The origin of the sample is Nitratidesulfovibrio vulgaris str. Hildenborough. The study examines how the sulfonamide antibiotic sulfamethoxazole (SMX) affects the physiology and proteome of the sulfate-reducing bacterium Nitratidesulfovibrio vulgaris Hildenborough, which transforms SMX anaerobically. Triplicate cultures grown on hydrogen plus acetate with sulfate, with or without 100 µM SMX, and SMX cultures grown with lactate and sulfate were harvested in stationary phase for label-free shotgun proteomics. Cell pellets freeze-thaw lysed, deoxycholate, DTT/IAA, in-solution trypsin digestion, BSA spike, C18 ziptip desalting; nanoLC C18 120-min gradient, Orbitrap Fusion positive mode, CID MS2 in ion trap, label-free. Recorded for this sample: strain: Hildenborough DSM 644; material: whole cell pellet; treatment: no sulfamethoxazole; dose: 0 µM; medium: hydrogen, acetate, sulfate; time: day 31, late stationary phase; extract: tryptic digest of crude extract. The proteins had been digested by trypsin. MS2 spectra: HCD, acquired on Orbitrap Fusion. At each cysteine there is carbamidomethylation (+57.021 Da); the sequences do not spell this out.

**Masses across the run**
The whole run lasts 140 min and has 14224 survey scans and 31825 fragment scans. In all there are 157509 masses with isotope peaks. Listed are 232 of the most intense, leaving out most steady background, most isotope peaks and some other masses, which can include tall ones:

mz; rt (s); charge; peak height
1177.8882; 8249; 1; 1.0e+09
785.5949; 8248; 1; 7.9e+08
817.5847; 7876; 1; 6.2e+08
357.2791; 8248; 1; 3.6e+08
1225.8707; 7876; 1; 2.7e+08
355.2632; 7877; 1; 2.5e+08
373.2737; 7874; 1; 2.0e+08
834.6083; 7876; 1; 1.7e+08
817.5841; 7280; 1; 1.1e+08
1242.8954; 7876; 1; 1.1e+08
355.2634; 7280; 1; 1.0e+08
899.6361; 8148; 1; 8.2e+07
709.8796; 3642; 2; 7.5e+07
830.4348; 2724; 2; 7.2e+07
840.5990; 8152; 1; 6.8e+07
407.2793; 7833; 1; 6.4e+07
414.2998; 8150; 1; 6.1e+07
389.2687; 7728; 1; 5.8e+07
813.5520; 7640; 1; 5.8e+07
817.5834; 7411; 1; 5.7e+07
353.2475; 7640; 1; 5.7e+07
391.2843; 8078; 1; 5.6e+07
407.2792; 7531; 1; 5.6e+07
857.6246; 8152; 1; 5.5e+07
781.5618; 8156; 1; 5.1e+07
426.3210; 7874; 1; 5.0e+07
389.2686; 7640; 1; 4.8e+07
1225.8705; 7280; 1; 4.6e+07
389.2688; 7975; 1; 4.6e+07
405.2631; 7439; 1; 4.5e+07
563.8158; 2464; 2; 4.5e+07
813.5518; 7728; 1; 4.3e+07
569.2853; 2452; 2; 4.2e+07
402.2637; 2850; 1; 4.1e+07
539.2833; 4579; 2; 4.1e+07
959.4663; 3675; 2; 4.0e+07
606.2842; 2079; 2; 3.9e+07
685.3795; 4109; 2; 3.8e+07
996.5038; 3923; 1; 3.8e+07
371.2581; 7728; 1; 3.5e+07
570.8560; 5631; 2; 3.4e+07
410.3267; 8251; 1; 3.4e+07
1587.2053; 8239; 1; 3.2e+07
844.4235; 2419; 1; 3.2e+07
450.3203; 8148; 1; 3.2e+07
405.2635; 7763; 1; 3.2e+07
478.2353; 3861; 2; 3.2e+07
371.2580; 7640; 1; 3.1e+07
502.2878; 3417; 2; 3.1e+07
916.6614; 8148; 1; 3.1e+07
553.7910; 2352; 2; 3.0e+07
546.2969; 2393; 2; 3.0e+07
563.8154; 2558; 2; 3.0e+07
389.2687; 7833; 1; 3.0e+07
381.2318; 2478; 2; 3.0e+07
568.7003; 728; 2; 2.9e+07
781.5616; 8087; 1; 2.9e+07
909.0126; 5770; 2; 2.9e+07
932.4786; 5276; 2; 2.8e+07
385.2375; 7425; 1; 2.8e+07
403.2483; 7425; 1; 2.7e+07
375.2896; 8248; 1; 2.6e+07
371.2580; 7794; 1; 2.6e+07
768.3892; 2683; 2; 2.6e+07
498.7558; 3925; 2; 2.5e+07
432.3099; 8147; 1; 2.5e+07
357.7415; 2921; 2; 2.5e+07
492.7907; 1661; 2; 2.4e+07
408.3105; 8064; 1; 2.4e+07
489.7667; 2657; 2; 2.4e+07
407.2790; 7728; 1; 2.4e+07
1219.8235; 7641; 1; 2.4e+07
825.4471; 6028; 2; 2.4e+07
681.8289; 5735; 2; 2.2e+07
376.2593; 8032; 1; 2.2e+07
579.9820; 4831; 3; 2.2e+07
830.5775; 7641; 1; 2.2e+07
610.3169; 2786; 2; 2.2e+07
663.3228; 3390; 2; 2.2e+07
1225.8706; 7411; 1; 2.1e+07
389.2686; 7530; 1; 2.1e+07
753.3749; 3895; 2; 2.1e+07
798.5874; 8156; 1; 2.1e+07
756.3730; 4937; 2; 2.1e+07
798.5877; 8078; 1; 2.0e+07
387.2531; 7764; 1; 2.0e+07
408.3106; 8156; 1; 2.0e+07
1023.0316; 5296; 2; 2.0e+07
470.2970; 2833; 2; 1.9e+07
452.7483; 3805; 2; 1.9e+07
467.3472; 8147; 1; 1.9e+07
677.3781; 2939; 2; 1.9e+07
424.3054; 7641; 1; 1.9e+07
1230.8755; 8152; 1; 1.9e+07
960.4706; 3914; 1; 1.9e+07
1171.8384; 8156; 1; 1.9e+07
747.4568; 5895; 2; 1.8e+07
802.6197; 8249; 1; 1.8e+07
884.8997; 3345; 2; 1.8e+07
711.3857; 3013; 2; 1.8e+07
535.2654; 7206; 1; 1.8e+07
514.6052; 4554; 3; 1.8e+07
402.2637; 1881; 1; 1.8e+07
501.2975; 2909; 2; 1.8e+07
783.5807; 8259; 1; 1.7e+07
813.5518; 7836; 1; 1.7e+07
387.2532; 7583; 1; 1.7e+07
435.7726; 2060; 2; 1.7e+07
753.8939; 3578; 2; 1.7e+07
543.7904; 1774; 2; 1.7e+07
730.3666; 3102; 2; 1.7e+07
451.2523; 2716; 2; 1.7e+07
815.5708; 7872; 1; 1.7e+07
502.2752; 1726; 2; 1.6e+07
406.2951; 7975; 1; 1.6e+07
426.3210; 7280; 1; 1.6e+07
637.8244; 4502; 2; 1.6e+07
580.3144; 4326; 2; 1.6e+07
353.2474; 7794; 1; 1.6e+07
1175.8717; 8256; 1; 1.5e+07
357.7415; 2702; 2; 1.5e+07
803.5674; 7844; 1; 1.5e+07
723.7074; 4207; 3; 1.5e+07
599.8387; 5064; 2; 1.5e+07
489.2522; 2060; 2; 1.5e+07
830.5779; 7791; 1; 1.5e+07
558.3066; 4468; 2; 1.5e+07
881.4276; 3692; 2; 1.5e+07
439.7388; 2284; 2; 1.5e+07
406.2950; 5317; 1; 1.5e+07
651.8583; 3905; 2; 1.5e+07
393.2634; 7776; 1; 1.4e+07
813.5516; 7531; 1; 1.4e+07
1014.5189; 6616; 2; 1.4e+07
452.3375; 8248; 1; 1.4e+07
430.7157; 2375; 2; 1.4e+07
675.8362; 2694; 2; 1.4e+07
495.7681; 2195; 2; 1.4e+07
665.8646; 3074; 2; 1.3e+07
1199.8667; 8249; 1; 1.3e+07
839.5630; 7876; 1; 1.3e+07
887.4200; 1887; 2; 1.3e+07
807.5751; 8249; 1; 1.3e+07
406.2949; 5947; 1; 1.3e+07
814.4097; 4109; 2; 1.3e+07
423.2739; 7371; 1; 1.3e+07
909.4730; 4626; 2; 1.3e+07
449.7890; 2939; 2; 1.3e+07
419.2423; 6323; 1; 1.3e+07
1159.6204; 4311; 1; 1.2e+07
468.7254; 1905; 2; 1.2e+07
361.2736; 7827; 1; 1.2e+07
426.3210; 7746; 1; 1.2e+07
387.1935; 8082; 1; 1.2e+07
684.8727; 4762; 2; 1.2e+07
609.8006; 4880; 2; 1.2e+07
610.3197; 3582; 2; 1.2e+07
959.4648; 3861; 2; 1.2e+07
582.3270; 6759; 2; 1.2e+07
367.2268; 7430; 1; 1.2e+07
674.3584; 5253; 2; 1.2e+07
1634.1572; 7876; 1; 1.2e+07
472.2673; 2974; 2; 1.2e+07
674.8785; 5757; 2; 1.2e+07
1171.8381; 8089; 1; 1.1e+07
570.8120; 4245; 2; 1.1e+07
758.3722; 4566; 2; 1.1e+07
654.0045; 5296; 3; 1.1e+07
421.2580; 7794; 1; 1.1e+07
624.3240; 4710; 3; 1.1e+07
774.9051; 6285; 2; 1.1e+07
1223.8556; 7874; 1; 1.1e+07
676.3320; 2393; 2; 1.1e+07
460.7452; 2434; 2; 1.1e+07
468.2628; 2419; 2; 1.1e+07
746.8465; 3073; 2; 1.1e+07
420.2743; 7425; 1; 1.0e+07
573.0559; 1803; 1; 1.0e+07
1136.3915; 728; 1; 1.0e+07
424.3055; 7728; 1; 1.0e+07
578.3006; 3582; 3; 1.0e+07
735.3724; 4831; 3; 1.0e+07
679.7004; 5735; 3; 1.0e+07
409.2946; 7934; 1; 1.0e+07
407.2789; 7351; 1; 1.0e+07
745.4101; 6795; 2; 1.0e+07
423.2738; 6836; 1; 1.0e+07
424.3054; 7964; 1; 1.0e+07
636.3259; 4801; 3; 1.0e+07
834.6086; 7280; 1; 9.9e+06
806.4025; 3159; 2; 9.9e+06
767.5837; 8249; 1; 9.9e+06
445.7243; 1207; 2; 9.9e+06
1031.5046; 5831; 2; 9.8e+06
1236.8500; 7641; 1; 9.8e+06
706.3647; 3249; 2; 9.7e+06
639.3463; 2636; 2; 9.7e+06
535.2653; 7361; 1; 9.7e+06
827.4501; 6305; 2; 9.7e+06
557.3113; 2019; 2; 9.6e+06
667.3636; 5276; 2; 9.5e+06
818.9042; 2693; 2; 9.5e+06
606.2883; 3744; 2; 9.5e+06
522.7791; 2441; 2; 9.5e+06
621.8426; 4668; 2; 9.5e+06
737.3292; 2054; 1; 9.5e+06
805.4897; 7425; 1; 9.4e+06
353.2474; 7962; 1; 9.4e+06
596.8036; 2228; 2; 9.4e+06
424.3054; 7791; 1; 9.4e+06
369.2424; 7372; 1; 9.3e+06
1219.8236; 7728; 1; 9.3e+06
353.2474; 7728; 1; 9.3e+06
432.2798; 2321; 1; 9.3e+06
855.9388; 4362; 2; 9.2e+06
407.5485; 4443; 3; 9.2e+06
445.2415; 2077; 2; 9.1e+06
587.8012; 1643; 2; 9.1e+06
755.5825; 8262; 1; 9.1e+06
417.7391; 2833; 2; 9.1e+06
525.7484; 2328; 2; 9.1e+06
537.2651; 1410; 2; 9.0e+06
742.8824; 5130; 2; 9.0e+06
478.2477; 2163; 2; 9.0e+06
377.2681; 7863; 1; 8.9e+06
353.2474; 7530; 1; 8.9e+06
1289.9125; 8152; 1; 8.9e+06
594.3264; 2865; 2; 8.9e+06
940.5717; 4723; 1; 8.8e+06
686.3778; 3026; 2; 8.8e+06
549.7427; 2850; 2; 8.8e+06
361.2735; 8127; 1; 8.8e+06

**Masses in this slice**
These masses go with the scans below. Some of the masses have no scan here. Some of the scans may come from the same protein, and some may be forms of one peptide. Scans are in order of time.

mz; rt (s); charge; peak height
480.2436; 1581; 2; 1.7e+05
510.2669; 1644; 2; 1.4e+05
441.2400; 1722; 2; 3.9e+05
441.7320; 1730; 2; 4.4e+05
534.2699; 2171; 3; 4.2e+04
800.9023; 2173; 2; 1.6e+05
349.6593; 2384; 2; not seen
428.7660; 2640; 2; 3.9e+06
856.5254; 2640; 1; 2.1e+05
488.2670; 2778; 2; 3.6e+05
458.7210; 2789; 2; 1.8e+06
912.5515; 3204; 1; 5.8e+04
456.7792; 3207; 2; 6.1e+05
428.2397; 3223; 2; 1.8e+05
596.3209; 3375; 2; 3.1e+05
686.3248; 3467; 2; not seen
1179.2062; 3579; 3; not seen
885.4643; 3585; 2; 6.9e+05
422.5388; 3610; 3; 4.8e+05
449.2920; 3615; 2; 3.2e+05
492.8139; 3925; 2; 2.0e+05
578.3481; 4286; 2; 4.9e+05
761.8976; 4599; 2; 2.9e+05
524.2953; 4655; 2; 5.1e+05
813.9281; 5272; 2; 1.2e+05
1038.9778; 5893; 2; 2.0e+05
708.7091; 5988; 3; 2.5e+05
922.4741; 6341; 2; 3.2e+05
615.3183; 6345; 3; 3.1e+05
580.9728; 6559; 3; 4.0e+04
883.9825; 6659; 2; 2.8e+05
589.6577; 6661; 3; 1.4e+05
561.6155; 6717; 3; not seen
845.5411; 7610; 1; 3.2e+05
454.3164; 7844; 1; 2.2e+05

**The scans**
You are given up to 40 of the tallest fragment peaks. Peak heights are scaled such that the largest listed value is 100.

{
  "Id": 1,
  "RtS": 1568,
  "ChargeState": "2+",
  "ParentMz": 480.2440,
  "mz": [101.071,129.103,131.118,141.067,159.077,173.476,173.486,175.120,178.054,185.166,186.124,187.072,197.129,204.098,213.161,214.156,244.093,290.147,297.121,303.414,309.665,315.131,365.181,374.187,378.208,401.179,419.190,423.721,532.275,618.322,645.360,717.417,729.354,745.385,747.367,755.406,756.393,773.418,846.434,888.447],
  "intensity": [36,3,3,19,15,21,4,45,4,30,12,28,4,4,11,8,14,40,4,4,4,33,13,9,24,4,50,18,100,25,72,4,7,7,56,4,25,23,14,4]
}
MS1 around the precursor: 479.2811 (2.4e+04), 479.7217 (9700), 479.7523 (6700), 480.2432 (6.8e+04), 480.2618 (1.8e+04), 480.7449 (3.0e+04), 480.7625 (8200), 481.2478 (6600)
Ion assignments:
y(1)+	175.120
y(2)+	290.147
y(3)+	419.190
y(4)+	532.275
y(5)+	645.360
y(6)+	773.418
y(7)+	888.447
b(2)+	187.072
b(3)+	315.131
y(3)-H2O+	401.179
y(6)-H2O+	755.406
y(6)-NH3+	756.393
y(6)-H2O++	378.208
b(3)-H2O+	297.121
a(2)+	159.077
internal DQ	244.093
Imm-Q	101.071
Call: ADQLLEDR 0.99

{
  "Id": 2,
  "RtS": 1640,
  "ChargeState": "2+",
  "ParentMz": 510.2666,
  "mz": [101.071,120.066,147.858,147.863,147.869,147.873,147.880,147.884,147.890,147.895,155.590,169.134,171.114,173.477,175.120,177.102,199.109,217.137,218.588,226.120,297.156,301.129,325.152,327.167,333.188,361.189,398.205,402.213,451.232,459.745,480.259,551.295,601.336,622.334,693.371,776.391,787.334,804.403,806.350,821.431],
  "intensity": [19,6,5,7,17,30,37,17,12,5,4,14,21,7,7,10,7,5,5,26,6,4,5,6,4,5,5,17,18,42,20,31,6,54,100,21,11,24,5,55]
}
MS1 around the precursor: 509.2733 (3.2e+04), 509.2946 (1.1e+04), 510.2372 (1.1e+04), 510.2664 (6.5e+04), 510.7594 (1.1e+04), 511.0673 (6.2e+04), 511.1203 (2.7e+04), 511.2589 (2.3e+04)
Ion assignments:
y(1)+	175.120
y(3)+	333.188
y(4)+	480.259
y(5)+	551.295
y(6)+	622.334
y(7)+	693.371
y(8)+	821.431
y(9)++	459.745
b(2)+	199.109
b(3)+	327.167
b(4)+	398.205
y(8)-NH3+	804.403
y(8)-H2O++	402.213
b(5)-H2O+	451.232
a(2)+	171.114
internal PQ	226.120
internal PQA	297.156
internal AAAF	361.189
Imm-Q	101.071
Call: TPQAAAFASR 0.99

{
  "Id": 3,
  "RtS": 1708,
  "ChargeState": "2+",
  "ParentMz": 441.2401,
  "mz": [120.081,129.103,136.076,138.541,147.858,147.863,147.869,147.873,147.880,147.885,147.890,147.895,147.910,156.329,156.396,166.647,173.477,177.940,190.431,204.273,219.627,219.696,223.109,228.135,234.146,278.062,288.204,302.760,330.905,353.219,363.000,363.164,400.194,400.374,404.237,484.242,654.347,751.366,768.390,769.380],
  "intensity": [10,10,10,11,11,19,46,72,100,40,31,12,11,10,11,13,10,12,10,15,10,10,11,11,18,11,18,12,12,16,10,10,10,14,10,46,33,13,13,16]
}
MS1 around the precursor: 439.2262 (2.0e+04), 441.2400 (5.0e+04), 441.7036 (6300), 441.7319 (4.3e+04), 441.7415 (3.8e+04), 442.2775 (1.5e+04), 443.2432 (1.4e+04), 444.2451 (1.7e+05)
Ion assignments:
y(2)+	234.146
y(4)+	484.242
y(6)+	654.347
y(7)+	768.390
b(2)+	228.135
y(1)-H2O+	129.103
y(7)-NH3+	751.366
Imm-Y	136.076
Call: LNGLSYSK 0.99

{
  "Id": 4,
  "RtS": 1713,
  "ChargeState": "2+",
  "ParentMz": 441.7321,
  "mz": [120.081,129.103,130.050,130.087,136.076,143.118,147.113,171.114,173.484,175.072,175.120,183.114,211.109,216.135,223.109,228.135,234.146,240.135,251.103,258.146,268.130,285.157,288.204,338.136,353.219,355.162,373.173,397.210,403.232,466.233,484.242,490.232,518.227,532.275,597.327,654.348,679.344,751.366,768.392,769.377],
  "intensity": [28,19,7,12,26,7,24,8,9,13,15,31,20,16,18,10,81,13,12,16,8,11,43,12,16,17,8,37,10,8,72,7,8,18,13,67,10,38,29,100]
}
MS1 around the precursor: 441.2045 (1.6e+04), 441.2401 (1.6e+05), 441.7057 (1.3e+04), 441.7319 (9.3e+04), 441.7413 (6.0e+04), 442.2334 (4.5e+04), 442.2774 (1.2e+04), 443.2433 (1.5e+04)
Relative to scan 3, the neutral mass is about 0.98 Da heavier. Recurring here: scan 3's y(2)+, y(4)+ and y(6)+. Shifted by that mass: that scan's y(7)+ to 769.377.
Ion assignments:
y(1)+	147.113
y(2)+	234.146
y(3)+	397.210
y(4)+	484.242
y(5)+	597.327
y(6)+	654.348
y(7)+	769.377
y(1)-H2O+	129.103
y(1)-NH3+	130.087
y(2)-H2O+	216.135
y(4)-H2O+	466.233
y(7)-H2O+	751.366
b(2)-H2O+	211.109
b(3)-H2O+	268.130
a(3)+	258.146
internal GL-CO	143.118
internal GL	171.114
internal SY-CO	223.109
internal SY	251.103
internal SYS	338.136
internal N[+0.9840]GLS	373.173
Imm-Y	136.076
Call: LN[+0.9840]GLSYSK 0.98

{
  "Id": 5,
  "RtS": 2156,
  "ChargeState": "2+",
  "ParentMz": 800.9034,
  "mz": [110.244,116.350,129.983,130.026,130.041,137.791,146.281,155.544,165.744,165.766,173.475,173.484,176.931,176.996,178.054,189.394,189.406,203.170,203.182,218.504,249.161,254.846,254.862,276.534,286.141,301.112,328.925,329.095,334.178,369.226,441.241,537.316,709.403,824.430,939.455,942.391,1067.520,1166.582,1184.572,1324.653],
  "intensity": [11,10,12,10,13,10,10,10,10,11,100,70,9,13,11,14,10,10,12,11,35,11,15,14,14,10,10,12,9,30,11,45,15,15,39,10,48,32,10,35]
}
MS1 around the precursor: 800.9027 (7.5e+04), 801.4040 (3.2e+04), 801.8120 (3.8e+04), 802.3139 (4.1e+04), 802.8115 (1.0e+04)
Ion assignments:
y(3)+	369.226
y(5)+	537.316
y(7)+	709.403
y(8)+	824.430
y(9)+	939.455
y(10)+	1067.520
y(11)+	1166.582
y(13)+	1324.653
b(3)+	334.178
a(2)+	249.161
Call: LYGTVQDDTAPAPPR 0.99

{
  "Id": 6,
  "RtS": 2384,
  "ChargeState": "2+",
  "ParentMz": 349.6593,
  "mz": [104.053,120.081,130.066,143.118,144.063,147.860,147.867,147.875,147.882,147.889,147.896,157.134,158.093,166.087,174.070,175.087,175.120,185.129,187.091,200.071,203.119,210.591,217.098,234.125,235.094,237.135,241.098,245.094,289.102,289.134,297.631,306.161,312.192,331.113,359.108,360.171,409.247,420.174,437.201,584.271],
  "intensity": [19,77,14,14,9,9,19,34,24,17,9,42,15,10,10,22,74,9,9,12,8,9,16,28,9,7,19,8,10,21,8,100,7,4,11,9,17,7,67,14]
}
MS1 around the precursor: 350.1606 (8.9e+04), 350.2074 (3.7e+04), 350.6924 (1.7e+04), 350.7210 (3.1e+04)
Ion assignments: -
Call: unidentified

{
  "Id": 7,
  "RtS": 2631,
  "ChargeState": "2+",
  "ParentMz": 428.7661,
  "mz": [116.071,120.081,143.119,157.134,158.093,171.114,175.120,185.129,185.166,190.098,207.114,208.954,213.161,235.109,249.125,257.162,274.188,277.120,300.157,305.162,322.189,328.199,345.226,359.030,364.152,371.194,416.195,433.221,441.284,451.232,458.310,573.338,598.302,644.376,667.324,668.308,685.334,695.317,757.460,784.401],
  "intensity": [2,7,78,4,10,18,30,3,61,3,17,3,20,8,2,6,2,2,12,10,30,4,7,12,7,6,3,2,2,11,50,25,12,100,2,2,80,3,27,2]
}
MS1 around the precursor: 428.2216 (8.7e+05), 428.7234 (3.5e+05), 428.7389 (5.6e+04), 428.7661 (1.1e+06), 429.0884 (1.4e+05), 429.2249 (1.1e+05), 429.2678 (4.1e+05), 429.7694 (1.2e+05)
Ion assignments:
y(1)+	175.120
y(2)+	274.188
y(3)+	345.226
y(4)+	458.310
y(5)+	573.338
y(6)+	644.376
y(7)+	757.460
b(2)+	213.161
y(1)-NH3+	158.093
y(2)-NH3+	257.162
y(3)-NH3+	328.199
y(4)-NH3+	441.284
a(2)+	185.166
internal LA-CO	157.134
internal LA	185.129
internal LAD	300.157
internal ADLA	371.194
Call: VLADLAVR 0.99
Likely also present: AVSFEFR, 2+, precursor 428.22. Ions: b(2)+ 171.114, y(2)+ 322.189, y(3)+ 451.232, y(4)+ 598.302, y(5)+ 685.334, y(6)+ 784.401

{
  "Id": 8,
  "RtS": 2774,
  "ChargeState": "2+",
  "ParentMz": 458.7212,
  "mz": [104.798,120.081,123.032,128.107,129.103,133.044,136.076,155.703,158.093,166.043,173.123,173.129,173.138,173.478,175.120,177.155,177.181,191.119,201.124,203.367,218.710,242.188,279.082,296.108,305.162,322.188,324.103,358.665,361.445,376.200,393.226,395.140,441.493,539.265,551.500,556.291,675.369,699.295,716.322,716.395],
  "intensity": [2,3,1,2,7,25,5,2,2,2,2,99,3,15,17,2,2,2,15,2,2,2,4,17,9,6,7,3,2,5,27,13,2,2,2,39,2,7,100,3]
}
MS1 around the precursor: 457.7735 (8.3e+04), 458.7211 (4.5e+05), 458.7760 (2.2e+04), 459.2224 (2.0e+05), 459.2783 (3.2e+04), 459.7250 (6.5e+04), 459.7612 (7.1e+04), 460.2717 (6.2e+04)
Ion assignments:
y(1)+	175.120
y(2)+	322.188
y(3)+	393.226
y(4)+	556.291
y(5)+	716.322
y(5)++	358.665
b(2)+	201.124
y(1)-NH3+	158.093
y(2)-NH3+	305.162
y(3)-NH3+	376.200
y(4)-NH3+	539.265
y(5)-NH3+	699.295
a(2)+	173.129
internal CY-CO	296.108
internal CY	324.103
internal CYA	395.140
Imm-F	120.081
Imm-C(cam)	133.044
Imm-Y	136.076
Call: SLCYAFR 0.99

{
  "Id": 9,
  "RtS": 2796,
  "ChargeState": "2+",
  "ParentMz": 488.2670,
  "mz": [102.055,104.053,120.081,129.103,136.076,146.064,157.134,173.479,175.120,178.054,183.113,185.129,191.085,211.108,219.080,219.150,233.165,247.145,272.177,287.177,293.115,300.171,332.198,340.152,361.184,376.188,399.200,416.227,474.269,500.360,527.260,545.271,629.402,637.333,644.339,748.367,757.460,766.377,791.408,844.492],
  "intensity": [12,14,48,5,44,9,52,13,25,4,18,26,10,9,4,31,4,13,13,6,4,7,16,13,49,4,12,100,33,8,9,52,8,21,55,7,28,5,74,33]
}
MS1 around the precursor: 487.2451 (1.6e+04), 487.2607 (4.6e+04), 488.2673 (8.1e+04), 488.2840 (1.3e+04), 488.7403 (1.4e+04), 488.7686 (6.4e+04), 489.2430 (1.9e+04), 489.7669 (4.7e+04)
Ion assignments:
y(1)+	175.120
y(4)+	416.227
y(5)+	545.271
y(6)+	644.339
y(7)+	791.408
b(2)+	185.129
b(3)+	332.198
y(4)-NH3+	399.200
y(5)-H2O+	527.260
a(2)+	157.134
internal FV-CO	219.150
internal FV	247.145
internal FVE	376.188
Imm-E	102.055
Imm-F	120.081
Call: ALFVEPGSR 0.99

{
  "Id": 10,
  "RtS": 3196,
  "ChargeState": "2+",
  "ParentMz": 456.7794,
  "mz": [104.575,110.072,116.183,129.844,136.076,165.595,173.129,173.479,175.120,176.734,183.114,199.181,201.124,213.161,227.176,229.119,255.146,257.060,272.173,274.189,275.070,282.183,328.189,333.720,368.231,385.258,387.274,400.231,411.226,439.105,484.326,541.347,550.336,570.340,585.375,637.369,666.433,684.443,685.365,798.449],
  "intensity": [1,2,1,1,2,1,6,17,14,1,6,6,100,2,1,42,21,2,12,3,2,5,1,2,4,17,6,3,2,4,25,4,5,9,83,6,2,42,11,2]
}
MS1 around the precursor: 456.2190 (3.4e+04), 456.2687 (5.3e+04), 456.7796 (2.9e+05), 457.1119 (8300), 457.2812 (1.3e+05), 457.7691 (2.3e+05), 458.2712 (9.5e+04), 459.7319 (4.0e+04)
Ion assignments:
y(1)+	175.120
y(2)+	272.173
y(3)+	385.258
y(4)+	484.326
y(5)+	585.375
y(6)+	684.443
b(2)+	229.119
b(3)+	328.189
y(2)-NH3+	255.146
y(3)-NH3+	368.231
y(6)-H2O+	666.433
y(6)-H2O++	333.720
b(4)-H2O+	411.226
a(2)+	201.124
internal LV	213.161
Call: DLVTVLPR 0.99

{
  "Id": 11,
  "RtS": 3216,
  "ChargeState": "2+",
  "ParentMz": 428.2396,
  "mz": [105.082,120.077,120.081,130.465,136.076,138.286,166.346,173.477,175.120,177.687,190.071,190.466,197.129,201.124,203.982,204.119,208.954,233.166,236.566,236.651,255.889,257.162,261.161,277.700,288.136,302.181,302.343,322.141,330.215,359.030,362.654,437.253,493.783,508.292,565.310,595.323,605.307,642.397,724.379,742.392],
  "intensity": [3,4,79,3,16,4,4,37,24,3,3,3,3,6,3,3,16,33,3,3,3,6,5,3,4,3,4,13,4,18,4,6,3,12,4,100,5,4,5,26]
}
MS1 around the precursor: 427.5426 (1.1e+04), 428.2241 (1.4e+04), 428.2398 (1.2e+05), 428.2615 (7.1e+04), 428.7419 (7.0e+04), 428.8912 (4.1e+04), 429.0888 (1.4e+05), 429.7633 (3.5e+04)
Ion assignments:
y(1)+	175.120
y(3)+	437.253
y(4)+	508.292
y(5)+	595.323
y(6)+	742.392
b(2)+	261.161
y(2)-NH3+	257.162
y(6)-H2O+	724.379
a(2)+	233.166
internal SAY	322.141
Imm-F	120.081
Imm-Y	136.076
Call: LFSAYVR 0.99

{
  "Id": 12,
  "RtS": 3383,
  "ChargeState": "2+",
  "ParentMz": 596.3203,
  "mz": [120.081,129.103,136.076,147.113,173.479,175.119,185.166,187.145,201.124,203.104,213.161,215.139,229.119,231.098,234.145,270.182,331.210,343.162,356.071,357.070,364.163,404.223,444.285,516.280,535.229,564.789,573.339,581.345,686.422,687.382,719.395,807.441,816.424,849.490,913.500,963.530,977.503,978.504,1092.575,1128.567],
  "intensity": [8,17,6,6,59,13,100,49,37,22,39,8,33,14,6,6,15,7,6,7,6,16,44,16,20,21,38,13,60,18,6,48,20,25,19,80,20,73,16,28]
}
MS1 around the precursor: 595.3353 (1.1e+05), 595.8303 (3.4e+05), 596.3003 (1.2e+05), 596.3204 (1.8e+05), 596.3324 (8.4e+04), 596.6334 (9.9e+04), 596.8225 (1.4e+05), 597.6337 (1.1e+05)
Ion assignments:
y(1)+	175.119
y(3)+	331.210
y(5)+	573.339
y(6)+	686.422
y(7)+	849.490
y(8)+	963.530
y(9)+	1092.575
b(2)+	229.119
b(3)+	343.162
a(2)+	201.124
Imm-Y	136.076
Call: VENYLEIGVR 0.99
Likely also present: VIGNPEHPLSK, 2+, precursor 595.83. Ions: y(1)+ 147.113, b(2)+ 213.161, y(2)+ 234.145, b(3)+ 270.182, y(4)+ 444.285, y(5)+ 581.345, y(7)+ 807.441, y(9)+ 978.504

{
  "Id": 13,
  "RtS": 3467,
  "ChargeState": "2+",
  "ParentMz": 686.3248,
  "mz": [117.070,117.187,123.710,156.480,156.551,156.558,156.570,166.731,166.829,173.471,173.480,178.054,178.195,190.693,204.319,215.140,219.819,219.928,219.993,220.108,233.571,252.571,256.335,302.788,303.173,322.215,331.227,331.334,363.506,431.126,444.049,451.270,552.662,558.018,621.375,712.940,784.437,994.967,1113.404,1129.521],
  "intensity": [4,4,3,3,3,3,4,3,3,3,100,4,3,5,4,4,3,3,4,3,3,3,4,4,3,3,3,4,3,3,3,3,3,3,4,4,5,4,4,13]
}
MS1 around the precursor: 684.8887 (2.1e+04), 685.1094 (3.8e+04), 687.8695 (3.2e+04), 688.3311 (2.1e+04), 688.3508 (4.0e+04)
Ion assignments:
y(3)+	451.270
y(5)+	621.375
y(6)+	784.437
y(9)+	1129.521
a(2)+	215.140
Call: LEDDDYAVYLR 0.90

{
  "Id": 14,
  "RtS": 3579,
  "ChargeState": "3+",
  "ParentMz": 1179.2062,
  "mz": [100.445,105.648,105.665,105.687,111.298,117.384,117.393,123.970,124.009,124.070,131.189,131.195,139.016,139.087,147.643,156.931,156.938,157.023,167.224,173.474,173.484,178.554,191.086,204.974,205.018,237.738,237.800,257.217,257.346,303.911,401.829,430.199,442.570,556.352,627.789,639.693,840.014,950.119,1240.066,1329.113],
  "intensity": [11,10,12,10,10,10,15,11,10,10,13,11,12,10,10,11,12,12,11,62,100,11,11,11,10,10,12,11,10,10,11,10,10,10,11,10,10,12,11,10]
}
Ion assignments: -
Call: unassigned

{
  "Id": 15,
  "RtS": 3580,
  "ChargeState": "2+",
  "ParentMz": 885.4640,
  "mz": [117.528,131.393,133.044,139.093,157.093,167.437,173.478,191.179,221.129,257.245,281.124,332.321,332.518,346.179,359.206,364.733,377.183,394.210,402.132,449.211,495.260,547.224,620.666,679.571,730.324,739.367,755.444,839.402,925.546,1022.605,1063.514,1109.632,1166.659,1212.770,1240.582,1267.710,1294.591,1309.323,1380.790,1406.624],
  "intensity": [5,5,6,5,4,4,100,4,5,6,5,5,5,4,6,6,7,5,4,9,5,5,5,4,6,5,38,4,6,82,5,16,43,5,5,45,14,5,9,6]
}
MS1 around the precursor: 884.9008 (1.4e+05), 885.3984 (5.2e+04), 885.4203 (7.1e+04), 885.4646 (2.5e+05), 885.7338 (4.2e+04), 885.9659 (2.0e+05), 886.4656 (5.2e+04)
Ion assignments:
y(3)+	359.206
y(7)+	755.444
y(9)+	925.546
y(10)+	1022.605
y(11)+	1109.632
y(12)+	1166.659
y(13)+	1267.710
y(14)+	1380.790
b(8)-H2O+	730.324
Imm-C(cam)	133.044
Call: GACTLTGSPGLPVTVSPR 0.90

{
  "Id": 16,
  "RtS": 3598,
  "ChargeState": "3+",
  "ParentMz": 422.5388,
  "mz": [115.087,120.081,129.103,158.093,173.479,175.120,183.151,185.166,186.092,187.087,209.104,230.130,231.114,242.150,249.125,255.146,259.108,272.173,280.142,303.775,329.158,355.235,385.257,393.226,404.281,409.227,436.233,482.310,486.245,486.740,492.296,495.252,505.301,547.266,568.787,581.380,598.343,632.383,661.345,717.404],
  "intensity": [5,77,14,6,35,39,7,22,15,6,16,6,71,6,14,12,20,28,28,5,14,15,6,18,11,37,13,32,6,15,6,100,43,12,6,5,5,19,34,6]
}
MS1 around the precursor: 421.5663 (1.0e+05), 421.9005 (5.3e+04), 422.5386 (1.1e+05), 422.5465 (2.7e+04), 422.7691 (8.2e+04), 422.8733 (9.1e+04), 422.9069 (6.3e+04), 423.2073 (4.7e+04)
Ion assignments:
y(1)+	175.120
y(4)+	436.233
y(6)+	661.345
y(7)++	409.227
y(9)++	495.252
y(10)++	568.787
y(1)-NH3+	158.093
y(5)-NH3+	547.266
y(9)-H2O++	486.245
y(9)-NH3++	486.740
b(2)-H2O+	259.108
a(2)+	249.125
internal GDR	329.158
Imm-F	120.081
Call: EFGDRPQGGFR 0.99

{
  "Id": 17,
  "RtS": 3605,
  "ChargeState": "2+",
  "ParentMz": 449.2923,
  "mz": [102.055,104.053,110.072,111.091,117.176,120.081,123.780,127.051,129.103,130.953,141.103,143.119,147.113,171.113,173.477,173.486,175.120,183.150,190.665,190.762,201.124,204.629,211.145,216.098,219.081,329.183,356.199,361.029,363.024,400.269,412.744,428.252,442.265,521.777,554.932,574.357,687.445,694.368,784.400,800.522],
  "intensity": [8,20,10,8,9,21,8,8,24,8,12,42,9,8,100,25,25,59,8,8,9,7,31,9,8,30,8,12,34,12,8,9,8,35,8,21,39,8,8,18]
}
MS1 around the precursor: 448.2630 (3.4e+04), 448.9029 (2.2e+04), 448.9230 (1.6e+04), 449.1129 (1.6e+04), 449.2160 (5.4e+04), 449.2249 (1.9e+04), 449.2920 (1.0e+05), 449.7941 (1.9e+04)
Ion assignments:
y(1)+	147.113
y(6)+	574.357
y(7)+	687.445
y(8)+	800.522
b(2)+	211.145
y(1)-H2O+	129.103
a(2)+	183.150
internal SGA	216.098
internal ISGA	329.183
Call: PLISGALVK 0.99

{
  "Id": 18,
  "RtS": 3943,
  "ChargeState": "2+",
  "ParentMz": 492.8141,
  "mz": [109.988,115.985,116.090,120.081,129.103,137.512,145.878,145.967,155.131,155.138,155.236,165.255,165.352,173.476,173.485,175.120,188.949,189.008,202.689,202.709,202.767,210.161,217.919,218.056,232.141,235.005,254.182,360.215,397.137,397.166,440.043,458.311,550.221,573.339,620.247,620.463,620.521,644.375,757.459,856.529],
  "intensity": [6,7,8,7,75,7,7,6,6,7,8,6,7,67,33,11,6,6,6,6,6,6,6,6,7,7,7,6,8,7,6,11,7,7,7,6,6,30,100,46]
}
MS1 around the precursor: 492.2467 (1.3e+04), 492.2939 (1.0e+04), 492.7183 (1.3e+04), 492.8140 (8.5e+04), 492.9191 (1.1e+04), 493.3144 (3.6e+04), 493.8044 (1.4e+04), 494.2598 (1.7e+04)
Compared with scan 7, the neutral mass is about 128.10 Da heavier. Recurring here: that scan's y(1)+, y(4)+, y(5)+, y(6)+ and y(7)+.
Ion assignments:
y(1)+	175.120
y(4)+	458.311
y(5)+	573.339
y(6)+	644.375
y(7)+	757.459
y(8)+	856.529
b(2)-H2O+	210.161
Call: KVLADLAVR 0.99

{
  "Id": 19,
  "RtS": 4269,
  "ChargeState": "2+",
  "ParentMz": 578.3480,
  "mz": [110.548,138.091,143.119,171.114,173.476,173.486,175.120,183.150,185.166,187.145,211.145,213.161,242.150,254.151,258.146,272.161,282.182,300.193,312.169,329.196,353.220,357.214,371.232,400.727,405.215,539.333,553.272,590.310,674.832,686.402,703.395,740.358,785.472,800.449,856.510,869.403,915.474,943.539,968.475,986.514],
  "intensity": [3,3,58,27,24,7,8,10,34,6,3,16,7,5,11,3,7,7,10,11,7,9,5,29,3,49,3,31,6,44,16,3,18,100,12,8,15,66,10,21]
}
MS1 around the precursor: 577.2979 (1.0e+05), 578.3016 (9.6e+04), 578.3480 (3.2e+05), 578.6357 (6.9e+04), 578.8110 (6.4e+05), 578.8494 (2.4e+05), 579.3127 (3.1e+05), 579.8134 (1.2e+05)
Ion assignments:
y(1)+	175.120
y(3)+	329.196
y(5)+	539.333
y(6)+	686.402
y(7)+	785.472
y(8)+	856.510
y(9)+	943.539
b(2)+	213.161
b(3)+	300.193
b(4)+	371.232
y(3)-NH3+	312.169
b(3)-H2O+	282.182
b(4)-H2O+	353.220
a(2)+	185.166
internal PI-CO	183.150
internal PI	211.145
internal ISA-H2O	254.151
internal SAV	258.146
internal ISA	272.161
internal SAVF	405.215
Call: VISAVFPIPGR 0.99
Likely also present: GIADPLGMAGVR, 2+, precursor 578.81. Ions: b(2)+ 171.114, b(3)+ 242.150, y(6)+ 590.310, y(7)+ 703.395, y(8)+ 800.449, y(9)+ 915.474, y(10)+ 986.514

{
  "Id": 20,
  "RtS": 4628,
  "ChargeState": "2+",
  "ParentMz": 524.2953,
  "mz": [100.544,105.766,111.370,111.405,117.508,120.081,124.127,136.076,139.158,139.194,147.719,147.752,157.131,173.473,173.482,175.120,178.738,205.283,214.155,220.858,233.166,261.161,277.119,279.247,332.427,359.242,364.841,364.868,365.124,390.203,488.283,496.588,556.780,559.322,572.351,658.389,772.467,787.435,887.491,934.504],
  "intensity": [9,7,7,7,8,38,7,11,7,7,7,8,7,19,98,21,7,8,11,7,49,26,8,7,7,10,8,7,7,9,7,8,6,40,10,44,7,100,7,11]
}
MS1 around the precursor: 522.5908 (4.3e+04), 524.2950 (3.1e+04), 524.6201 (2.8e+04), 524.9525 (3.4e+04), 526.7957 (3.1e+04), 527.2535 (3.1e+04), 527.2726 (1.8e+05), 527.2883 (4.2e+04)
Ion assignments:
y(1)+	175.120
y(3)+	359.242
y(4)+	488.283
y(5)+	559.322
y(6)+	658.389
y(7)+	787.435
y(8)+	934.504
b(2)+	261.161
b(3)+	390.203
a(2)+	233.166
internal FE	277.119
Imm-F	120.081
Call: LFEVAEALR 0.99

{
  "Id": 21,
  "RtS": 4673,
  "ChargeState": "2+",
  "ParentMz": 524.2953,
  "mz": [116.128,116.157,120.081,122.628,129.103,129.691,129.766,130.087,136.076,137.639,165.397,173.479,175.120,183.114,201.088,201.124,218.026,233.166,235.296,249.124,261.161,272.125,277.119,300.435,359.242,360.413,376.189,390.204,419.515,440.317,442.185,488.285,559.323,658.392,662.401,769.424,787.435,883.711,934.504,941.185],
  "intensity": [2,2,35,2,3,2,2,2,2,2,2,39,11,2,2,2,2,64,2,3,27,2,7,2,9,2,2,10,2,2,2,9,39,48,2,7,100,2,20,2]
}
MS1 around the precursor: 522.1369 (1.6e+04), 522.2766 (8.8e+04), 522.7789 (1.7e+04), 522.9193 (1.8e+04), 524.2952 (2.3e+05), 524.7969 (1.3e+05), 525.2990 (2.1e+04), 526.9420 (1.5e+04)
Same precursor as scan 20. The peaks in common include scan 20's b(3)+, y(1)+, y(3)+, y(4)+, y(5)+, y(6)+, y(7)+ and y(8)+.
Ion assignments:
y(1)+	175.120
y(3)+	359.242
y(4)+	488.285
y(5)+	559.323
y(6)+	658.392
y(7)+	787.435
y(8)+	934.504
b(2)+	261.161
b(3)+	390.204
y(7)-H2O+	769.424
a(2)+	233.166
internal AE	201.088
internal FE-CO	249.124
internal AEA	272.125
internal FE	277.119
internal FEV	376.189
Imm-F	120.081
Call: LFEVAEALR 0.99

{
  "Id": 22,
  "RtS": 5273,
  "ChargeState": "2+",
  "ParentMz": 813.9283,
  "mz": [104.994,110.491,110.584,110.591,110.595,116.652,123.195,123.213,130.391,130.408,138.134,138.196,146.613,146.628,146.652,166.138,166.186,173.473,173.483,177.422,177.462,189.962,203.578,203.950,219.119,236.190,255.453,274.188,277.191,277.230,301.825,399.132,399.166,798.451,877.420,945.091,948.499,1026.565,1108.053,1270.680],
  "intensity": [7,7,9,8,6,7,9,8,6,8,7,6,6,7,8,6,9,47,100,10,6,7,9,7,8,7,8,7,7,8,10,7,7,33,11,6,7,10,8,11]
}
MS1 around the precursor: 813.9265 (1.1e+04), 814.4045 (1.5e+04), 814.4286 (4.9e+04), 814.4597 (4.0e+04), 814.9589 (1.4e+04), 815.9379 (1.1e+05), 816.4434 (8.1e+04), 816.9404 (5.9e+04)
Ion assignments:
y(2)+	274.188
y(7)+	798.451
y(9)+	1026.565
y(11)+	1270.680
Call: ENLPFIDPAQLDVR 0.90

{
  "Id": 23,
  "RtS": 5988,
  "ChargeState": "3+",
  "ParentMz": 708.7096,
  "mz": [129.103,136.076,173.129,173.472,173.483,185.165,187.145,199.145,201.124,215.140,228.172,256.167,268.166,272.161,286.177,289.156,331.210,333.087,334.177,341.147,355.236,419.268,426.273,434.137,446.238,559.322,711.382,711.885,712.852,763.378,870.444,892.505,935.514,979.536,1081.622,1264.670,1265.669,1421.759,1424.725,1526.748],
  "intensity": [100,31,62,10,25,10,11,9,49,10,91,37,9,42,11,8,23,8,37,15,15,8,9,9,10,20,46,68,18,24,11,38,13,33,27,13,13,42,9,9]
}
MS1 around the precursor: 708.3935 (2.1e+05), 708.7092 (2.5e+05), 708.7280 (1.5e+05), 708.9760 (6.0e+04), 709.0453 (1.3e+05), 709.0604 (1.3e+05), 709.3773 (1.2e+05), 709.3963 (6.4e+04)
Ion assignments:
y(3)+	331.210
y(4)+	446.238
y(5)+	559.322
y(8)+	892.505
y(9)+	979.536
y(12)+	1264.670
y(13)++	712.852
y(14)++	763.378
y(16)++	870.444
b(2)+	201.124
b(3)+	272.161
a(2)+	173.129
internal ALT-H2O	268.166
internal ALT	286.177
internal CGD	333.087
internal TCGD	434.137
y(12)+ isotope	1265.669
Call: TVALTLTCGDISPHVLDVGR 0.99

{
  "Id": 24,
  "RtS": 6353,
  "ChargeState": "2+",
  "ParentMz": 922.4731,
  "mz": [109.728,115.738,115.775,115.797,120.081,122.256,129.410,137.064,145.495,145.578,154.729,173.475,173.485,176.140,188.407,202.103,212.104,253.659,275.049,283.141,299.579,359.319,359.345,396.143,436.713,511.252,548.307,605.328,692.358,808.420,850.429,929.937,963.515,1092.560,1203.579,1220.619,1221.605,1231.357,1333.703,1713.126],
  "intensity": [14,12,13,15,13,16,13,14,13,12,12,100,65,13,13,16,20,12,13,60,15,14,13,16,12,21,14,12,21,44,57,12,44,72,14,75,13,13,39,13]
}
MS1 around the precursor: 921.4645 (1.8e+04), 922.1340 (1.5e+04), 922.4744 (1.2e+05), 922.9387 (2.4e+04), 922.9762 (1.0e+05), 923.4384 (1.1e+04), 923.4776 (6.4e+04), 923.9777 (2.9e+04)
Ion assignments:
y(5)+	605.328
y(6)+	692.358
y(8)+	850.429
y(9)+	963.515
y(10)+	1092.560
y(11)+	1220.619
y(12)+	1333.703
y(15)++	808.420
b(5)+	511.252
y(11)-NH3+	1203.579
b(12)-H2O+	1221.605
internal PN	212.104
internal PNA	283.141
Call: DLPNAIQELSASLTSER 0.99

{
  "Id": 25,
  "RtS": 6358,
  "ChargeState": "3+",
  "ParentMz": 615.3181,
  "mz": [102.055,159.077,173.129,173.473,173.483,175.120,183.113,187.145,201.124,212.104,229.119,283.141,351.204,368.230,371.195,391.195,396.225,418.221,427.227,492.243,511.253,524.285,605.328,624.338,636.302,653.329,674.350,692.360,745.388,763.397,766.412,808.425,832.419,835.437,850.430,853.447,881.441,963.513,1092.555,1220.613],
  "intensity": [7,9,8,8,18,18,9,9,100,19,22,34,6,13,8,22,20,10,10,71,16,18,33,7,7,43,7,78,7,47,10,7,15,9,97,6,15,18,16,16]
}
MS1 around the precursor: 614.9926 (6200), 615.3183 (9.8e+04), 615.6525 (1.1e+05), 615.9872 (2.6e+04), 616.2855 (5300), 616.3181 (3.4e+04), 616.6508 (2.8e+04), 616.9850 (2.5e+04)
The same neutral mass as scan 24, at another charge and at about the same time. Shared peaks include scan 24's b(5)+, y(5)+, y(6)+, y(8)+, y(9)+, y(10)+, y(11)+ and y(15)++.
Ion assignments:
y(1)+	175.120
y(3)+	391.195
y(4)+	492.243
y(5)+	605.328
y(6)+	692.360
y(7)+	763.397
y(8)+	850.430
y(9)+	963.513
y(10)+	1092.555
y(11)+	1220.613
y(15)++	808.425
b(2)+	229.119
b(5)+	511.253
b(6)+	624.338
b(8)+	881.441
y(6)-H2O+	674.350
y(7)-H2O+	745.388
y(8)-H2O+	832.419
a(2)+	201.124
a(8)+	853.447
internal SA	159.077
internal PN	212.104
internal PNA	283.141
internal IQE	371.195
internal LPNA	396.225
internal PNAIQ	524.285
internal PNAIQE	653.329
Imm-E	102.055
Call: DLPNAIQELSASLTSER 0.99

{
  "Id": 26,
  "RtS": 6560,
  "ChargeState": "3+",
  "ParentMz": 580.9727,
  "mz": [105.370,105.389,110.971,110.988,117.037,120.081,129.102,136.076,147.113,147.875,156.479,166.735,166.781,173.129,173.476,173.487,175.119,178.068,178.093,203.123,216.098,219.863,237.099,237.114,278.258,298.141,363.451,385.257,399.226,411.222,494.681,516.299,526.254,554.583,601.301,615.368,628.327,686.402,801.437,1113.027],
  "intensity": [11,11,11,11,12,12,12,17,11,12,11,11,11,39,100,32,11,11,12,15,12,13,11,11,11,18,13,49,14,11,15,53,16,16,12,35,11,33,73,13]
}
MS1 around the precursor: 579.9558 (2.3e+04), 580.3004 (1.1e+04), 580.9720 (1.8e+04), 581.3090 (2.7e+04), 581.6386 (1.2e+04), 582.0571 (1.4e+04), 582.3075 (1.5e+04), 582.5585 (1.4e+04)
Ion assignments:
y(1)+	175.119
y(3)+	385.257
y(4)+	516.299
y(5)+	615.368
y(6)+	686.402
y(7)+	801.437
a(2)+	203.123
internal PEA	298.141
internal IDAV	399.226
internal ALPE	411.222
internal PEAID	526.254
Call: VMDALPEAIDAVMPLR 0.90

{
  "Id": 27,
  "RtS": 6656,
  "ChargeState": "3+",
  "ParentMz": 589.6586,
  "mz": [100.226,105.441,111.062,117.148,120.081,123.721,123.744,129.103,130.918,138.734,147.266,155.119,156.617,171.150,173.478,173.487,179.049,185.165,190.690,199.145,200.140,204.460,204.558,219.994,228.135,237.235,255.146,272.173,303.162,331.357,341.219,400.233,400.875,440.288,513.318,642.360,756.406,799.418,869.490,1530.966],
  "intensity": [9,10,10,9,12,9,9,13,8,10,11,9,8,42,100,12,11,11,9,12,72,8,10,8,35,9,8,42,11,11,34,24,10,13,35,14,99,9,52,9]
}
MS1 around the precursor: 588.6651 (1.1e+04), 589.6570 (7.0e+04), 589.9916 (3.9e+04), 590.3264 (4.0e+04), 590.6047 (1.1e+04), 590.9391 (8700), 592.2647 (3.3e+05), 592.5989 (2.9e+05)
Ion assignments:
y(2)+	272.173
y(3)+	400.233
y(4)+	513.318
y(5)+	642.360
y(6)+	756.406
y(7)+	869.490
b(2)+	228.135
b(3)+	341.219
b(4)+	440.288
b(8)+	799.418
y(2)-NH3+	255.146
a(2)+	200.140
Call: NILVMGGNVLNELQPR 0.99

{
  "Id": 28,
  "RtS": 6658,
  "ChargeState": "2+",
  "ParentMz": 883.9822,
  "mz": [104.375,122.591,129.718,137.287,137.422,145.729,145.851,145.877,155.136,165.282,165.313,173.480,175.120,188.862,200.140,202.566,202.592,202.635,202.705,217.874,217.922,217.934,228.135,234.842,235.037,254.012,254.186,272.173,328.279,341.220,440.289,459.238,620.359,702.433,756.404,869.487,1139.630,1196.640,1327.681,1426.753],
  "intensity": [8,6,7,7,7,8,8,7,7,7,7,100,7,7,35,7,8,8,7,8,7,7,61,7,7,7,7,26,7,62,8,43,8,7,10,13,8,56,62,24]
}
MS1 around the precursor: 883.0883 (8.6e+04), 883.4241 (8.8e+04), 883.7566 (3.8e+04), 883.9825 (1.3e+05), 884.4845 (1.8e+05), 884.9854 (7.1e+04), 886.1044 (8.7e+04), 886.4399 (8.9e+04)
The same neutral mass as scan 27, in a different charge state and at about the same time. Recurring here: that scan's b(2)+, b(3)+, b(4)+, y(2)+, y(6)+ and y(7)+.
Ion assignments:
y(1)+	175.120
y(2)+	272.173
y(6)+	756.404
y(7)+	869.487
y(10)+	1139.630
y(11)+	1196.640
y(12)+	1327.681
y(13)+	1426.753
b(2)+	228.135
b(3)+	341.220
b(4)+	440.289
a(2)+	200.140
Call: NILVMGGNVLNELQPR 0.99

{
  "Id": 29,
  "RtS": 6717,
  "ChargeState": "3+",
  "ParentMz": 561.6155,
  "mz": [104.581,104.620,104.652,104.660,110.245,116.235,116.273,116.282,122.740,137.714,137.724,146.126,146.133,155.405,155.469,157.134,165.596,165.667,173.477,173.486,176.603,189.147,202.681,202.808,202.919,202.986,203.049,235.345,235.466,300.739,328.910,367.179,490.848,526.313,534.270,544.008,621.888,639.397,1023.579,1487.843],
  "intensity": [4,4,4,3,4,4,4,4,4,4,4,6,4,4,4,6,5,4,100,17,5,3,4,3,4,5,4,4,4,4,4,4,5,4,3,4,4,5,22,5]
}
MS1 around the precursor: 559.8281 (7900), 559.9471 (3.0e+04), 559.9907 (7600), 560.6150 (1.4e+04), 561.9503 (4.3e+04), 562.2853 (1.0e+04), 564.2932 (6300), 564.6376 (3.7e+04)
Ion assignments:
y(4)+	526.313
y(5)+	639.397
y(8)+	1023.579
a(2)+	157.134
Call: IAGEECPWTLHTLR 0.60

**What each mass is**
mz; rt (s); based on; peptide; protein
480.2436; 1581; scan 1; ADQLLEDR; Conserved domain protein (Q72DM2)
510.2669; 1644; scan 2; TPQAAAFASR; nnrD
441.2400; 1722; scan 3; LNGLSYSK; rplT
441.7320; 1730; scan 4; LN[+0.9840]GLSYSK; rplT
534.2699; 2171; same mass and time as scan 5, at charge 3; LYGTVQDDTAPAPPR; nnrD
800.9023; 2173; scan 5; LYGTVQDDTAPAPPR; nnrD
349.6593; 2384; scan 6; unknown; -
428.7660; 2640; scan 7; VLADLAVR; rplT
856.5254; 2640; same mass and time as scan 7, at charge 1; VLADLAVR; rplT
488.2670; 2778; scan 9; ALFVEPGSR; Conserved domain protein (Q72DM2)
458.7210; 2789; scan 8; SLCYAFR; rplT
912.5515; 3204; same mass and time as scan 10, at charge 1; DLVTVLPR; Glycosyltransferase-like protein (Q726V9)
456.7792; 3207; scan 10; DLVTVLPR; Glycosyltransferase-like protein (Q726V9)
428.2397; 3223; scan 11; LFSAYVR; Conserved domain protein (Q72DM2)
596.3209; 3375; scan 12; VENYLEIGVR; Glycosyltransferase-like protein (Q726V9)
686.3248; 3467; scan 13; LEDDDYAVYLR; Glycosyltransferase-like protein (Q726V9)
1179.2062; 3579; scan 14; unknown; -
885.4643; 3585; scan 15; GACTLTGSPGLPVTVSPR; nnrD
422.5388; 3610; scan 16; EFGDRPQGGFR; Conserved domain protein (Q72DM2)
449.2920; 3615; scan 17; PLISGALVK; Conserved domain protein (Q72DM2)
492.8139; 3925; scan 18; KVLADLAVR; rplT
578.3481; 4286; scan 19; VISAVFPIPGR; Conserved domain protein (Q72DM2)
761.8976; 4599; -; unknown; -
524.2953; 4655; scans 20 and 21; LFEVAEALR; Conserved domain protein (Q72DM2)
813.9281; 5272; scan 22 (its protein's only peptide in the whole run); ENLPFIDPAQLDVR; Permease (Q72CU4) (rests on one peptide)
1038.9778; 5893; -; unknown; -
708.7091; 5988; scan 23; TVALTLTCGDISPHVLDVGR; Conserved domain protein (Q72DM2)
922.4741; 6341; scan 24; DLPNAIQELSASLTSER; Conserved domain protein (Q72DM2)
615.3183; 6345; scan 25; DLPNAIQELSASLTSER; Conserved domain protein (Q72DM2)
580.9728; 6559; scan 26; VMDALPEAIDAVMPLR; Conserved domain protein (Q72DM2)
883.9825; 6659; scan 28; NILVMGGNVLNELQPR; Conserved domain protein (Q72DM2)
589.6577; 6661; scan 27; NILVMGGNVLNELQPR; Conserved domain protein (Q72DM2)
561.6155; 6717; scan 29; IAGEECPWTLHTLR (uncertain); Conserved domain protein (Q72DM2), if the peptide is right
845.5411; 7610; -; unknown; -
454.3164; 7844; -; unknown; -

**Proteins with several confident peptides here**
- Scans 1, 9, 11, 16, 17, 19, 20, 21, 23, 24, 25, 26, 27 and 28: 11 peptides of Conserved domain protein (DVU_0907, Q72DM2). These scans cover residues 15-30, 36-52, 65-71, 124-143, 176-208, 217-225, 314-324, 345-353 and 490-500 of its 979 residues. Scan 29 may belong here too.
- Scans 2, 5 and 15: 3 peptides of Bifunctional NAD(P)H-hydrate repair enzyme (nnrD, Q72AT1). These scans cover residues 155-169, 397-406 and 483-500 of its 574 residues.
- Scans 3, 4, 7, 8 and 18: 4 peptides of Large ribosomal subunit protein bL20 (rplT, Q728R8). These scans cover residues 41-47, 70-77 and 92-100 of its 117 residues.
- Scans 10, 12 and 13: 3 peptides of Glycosyltransferase-like protein (DVU_2997, Q726V9). These scans cover residues 56-66, 98-107 and 198-205 of its 258 residues.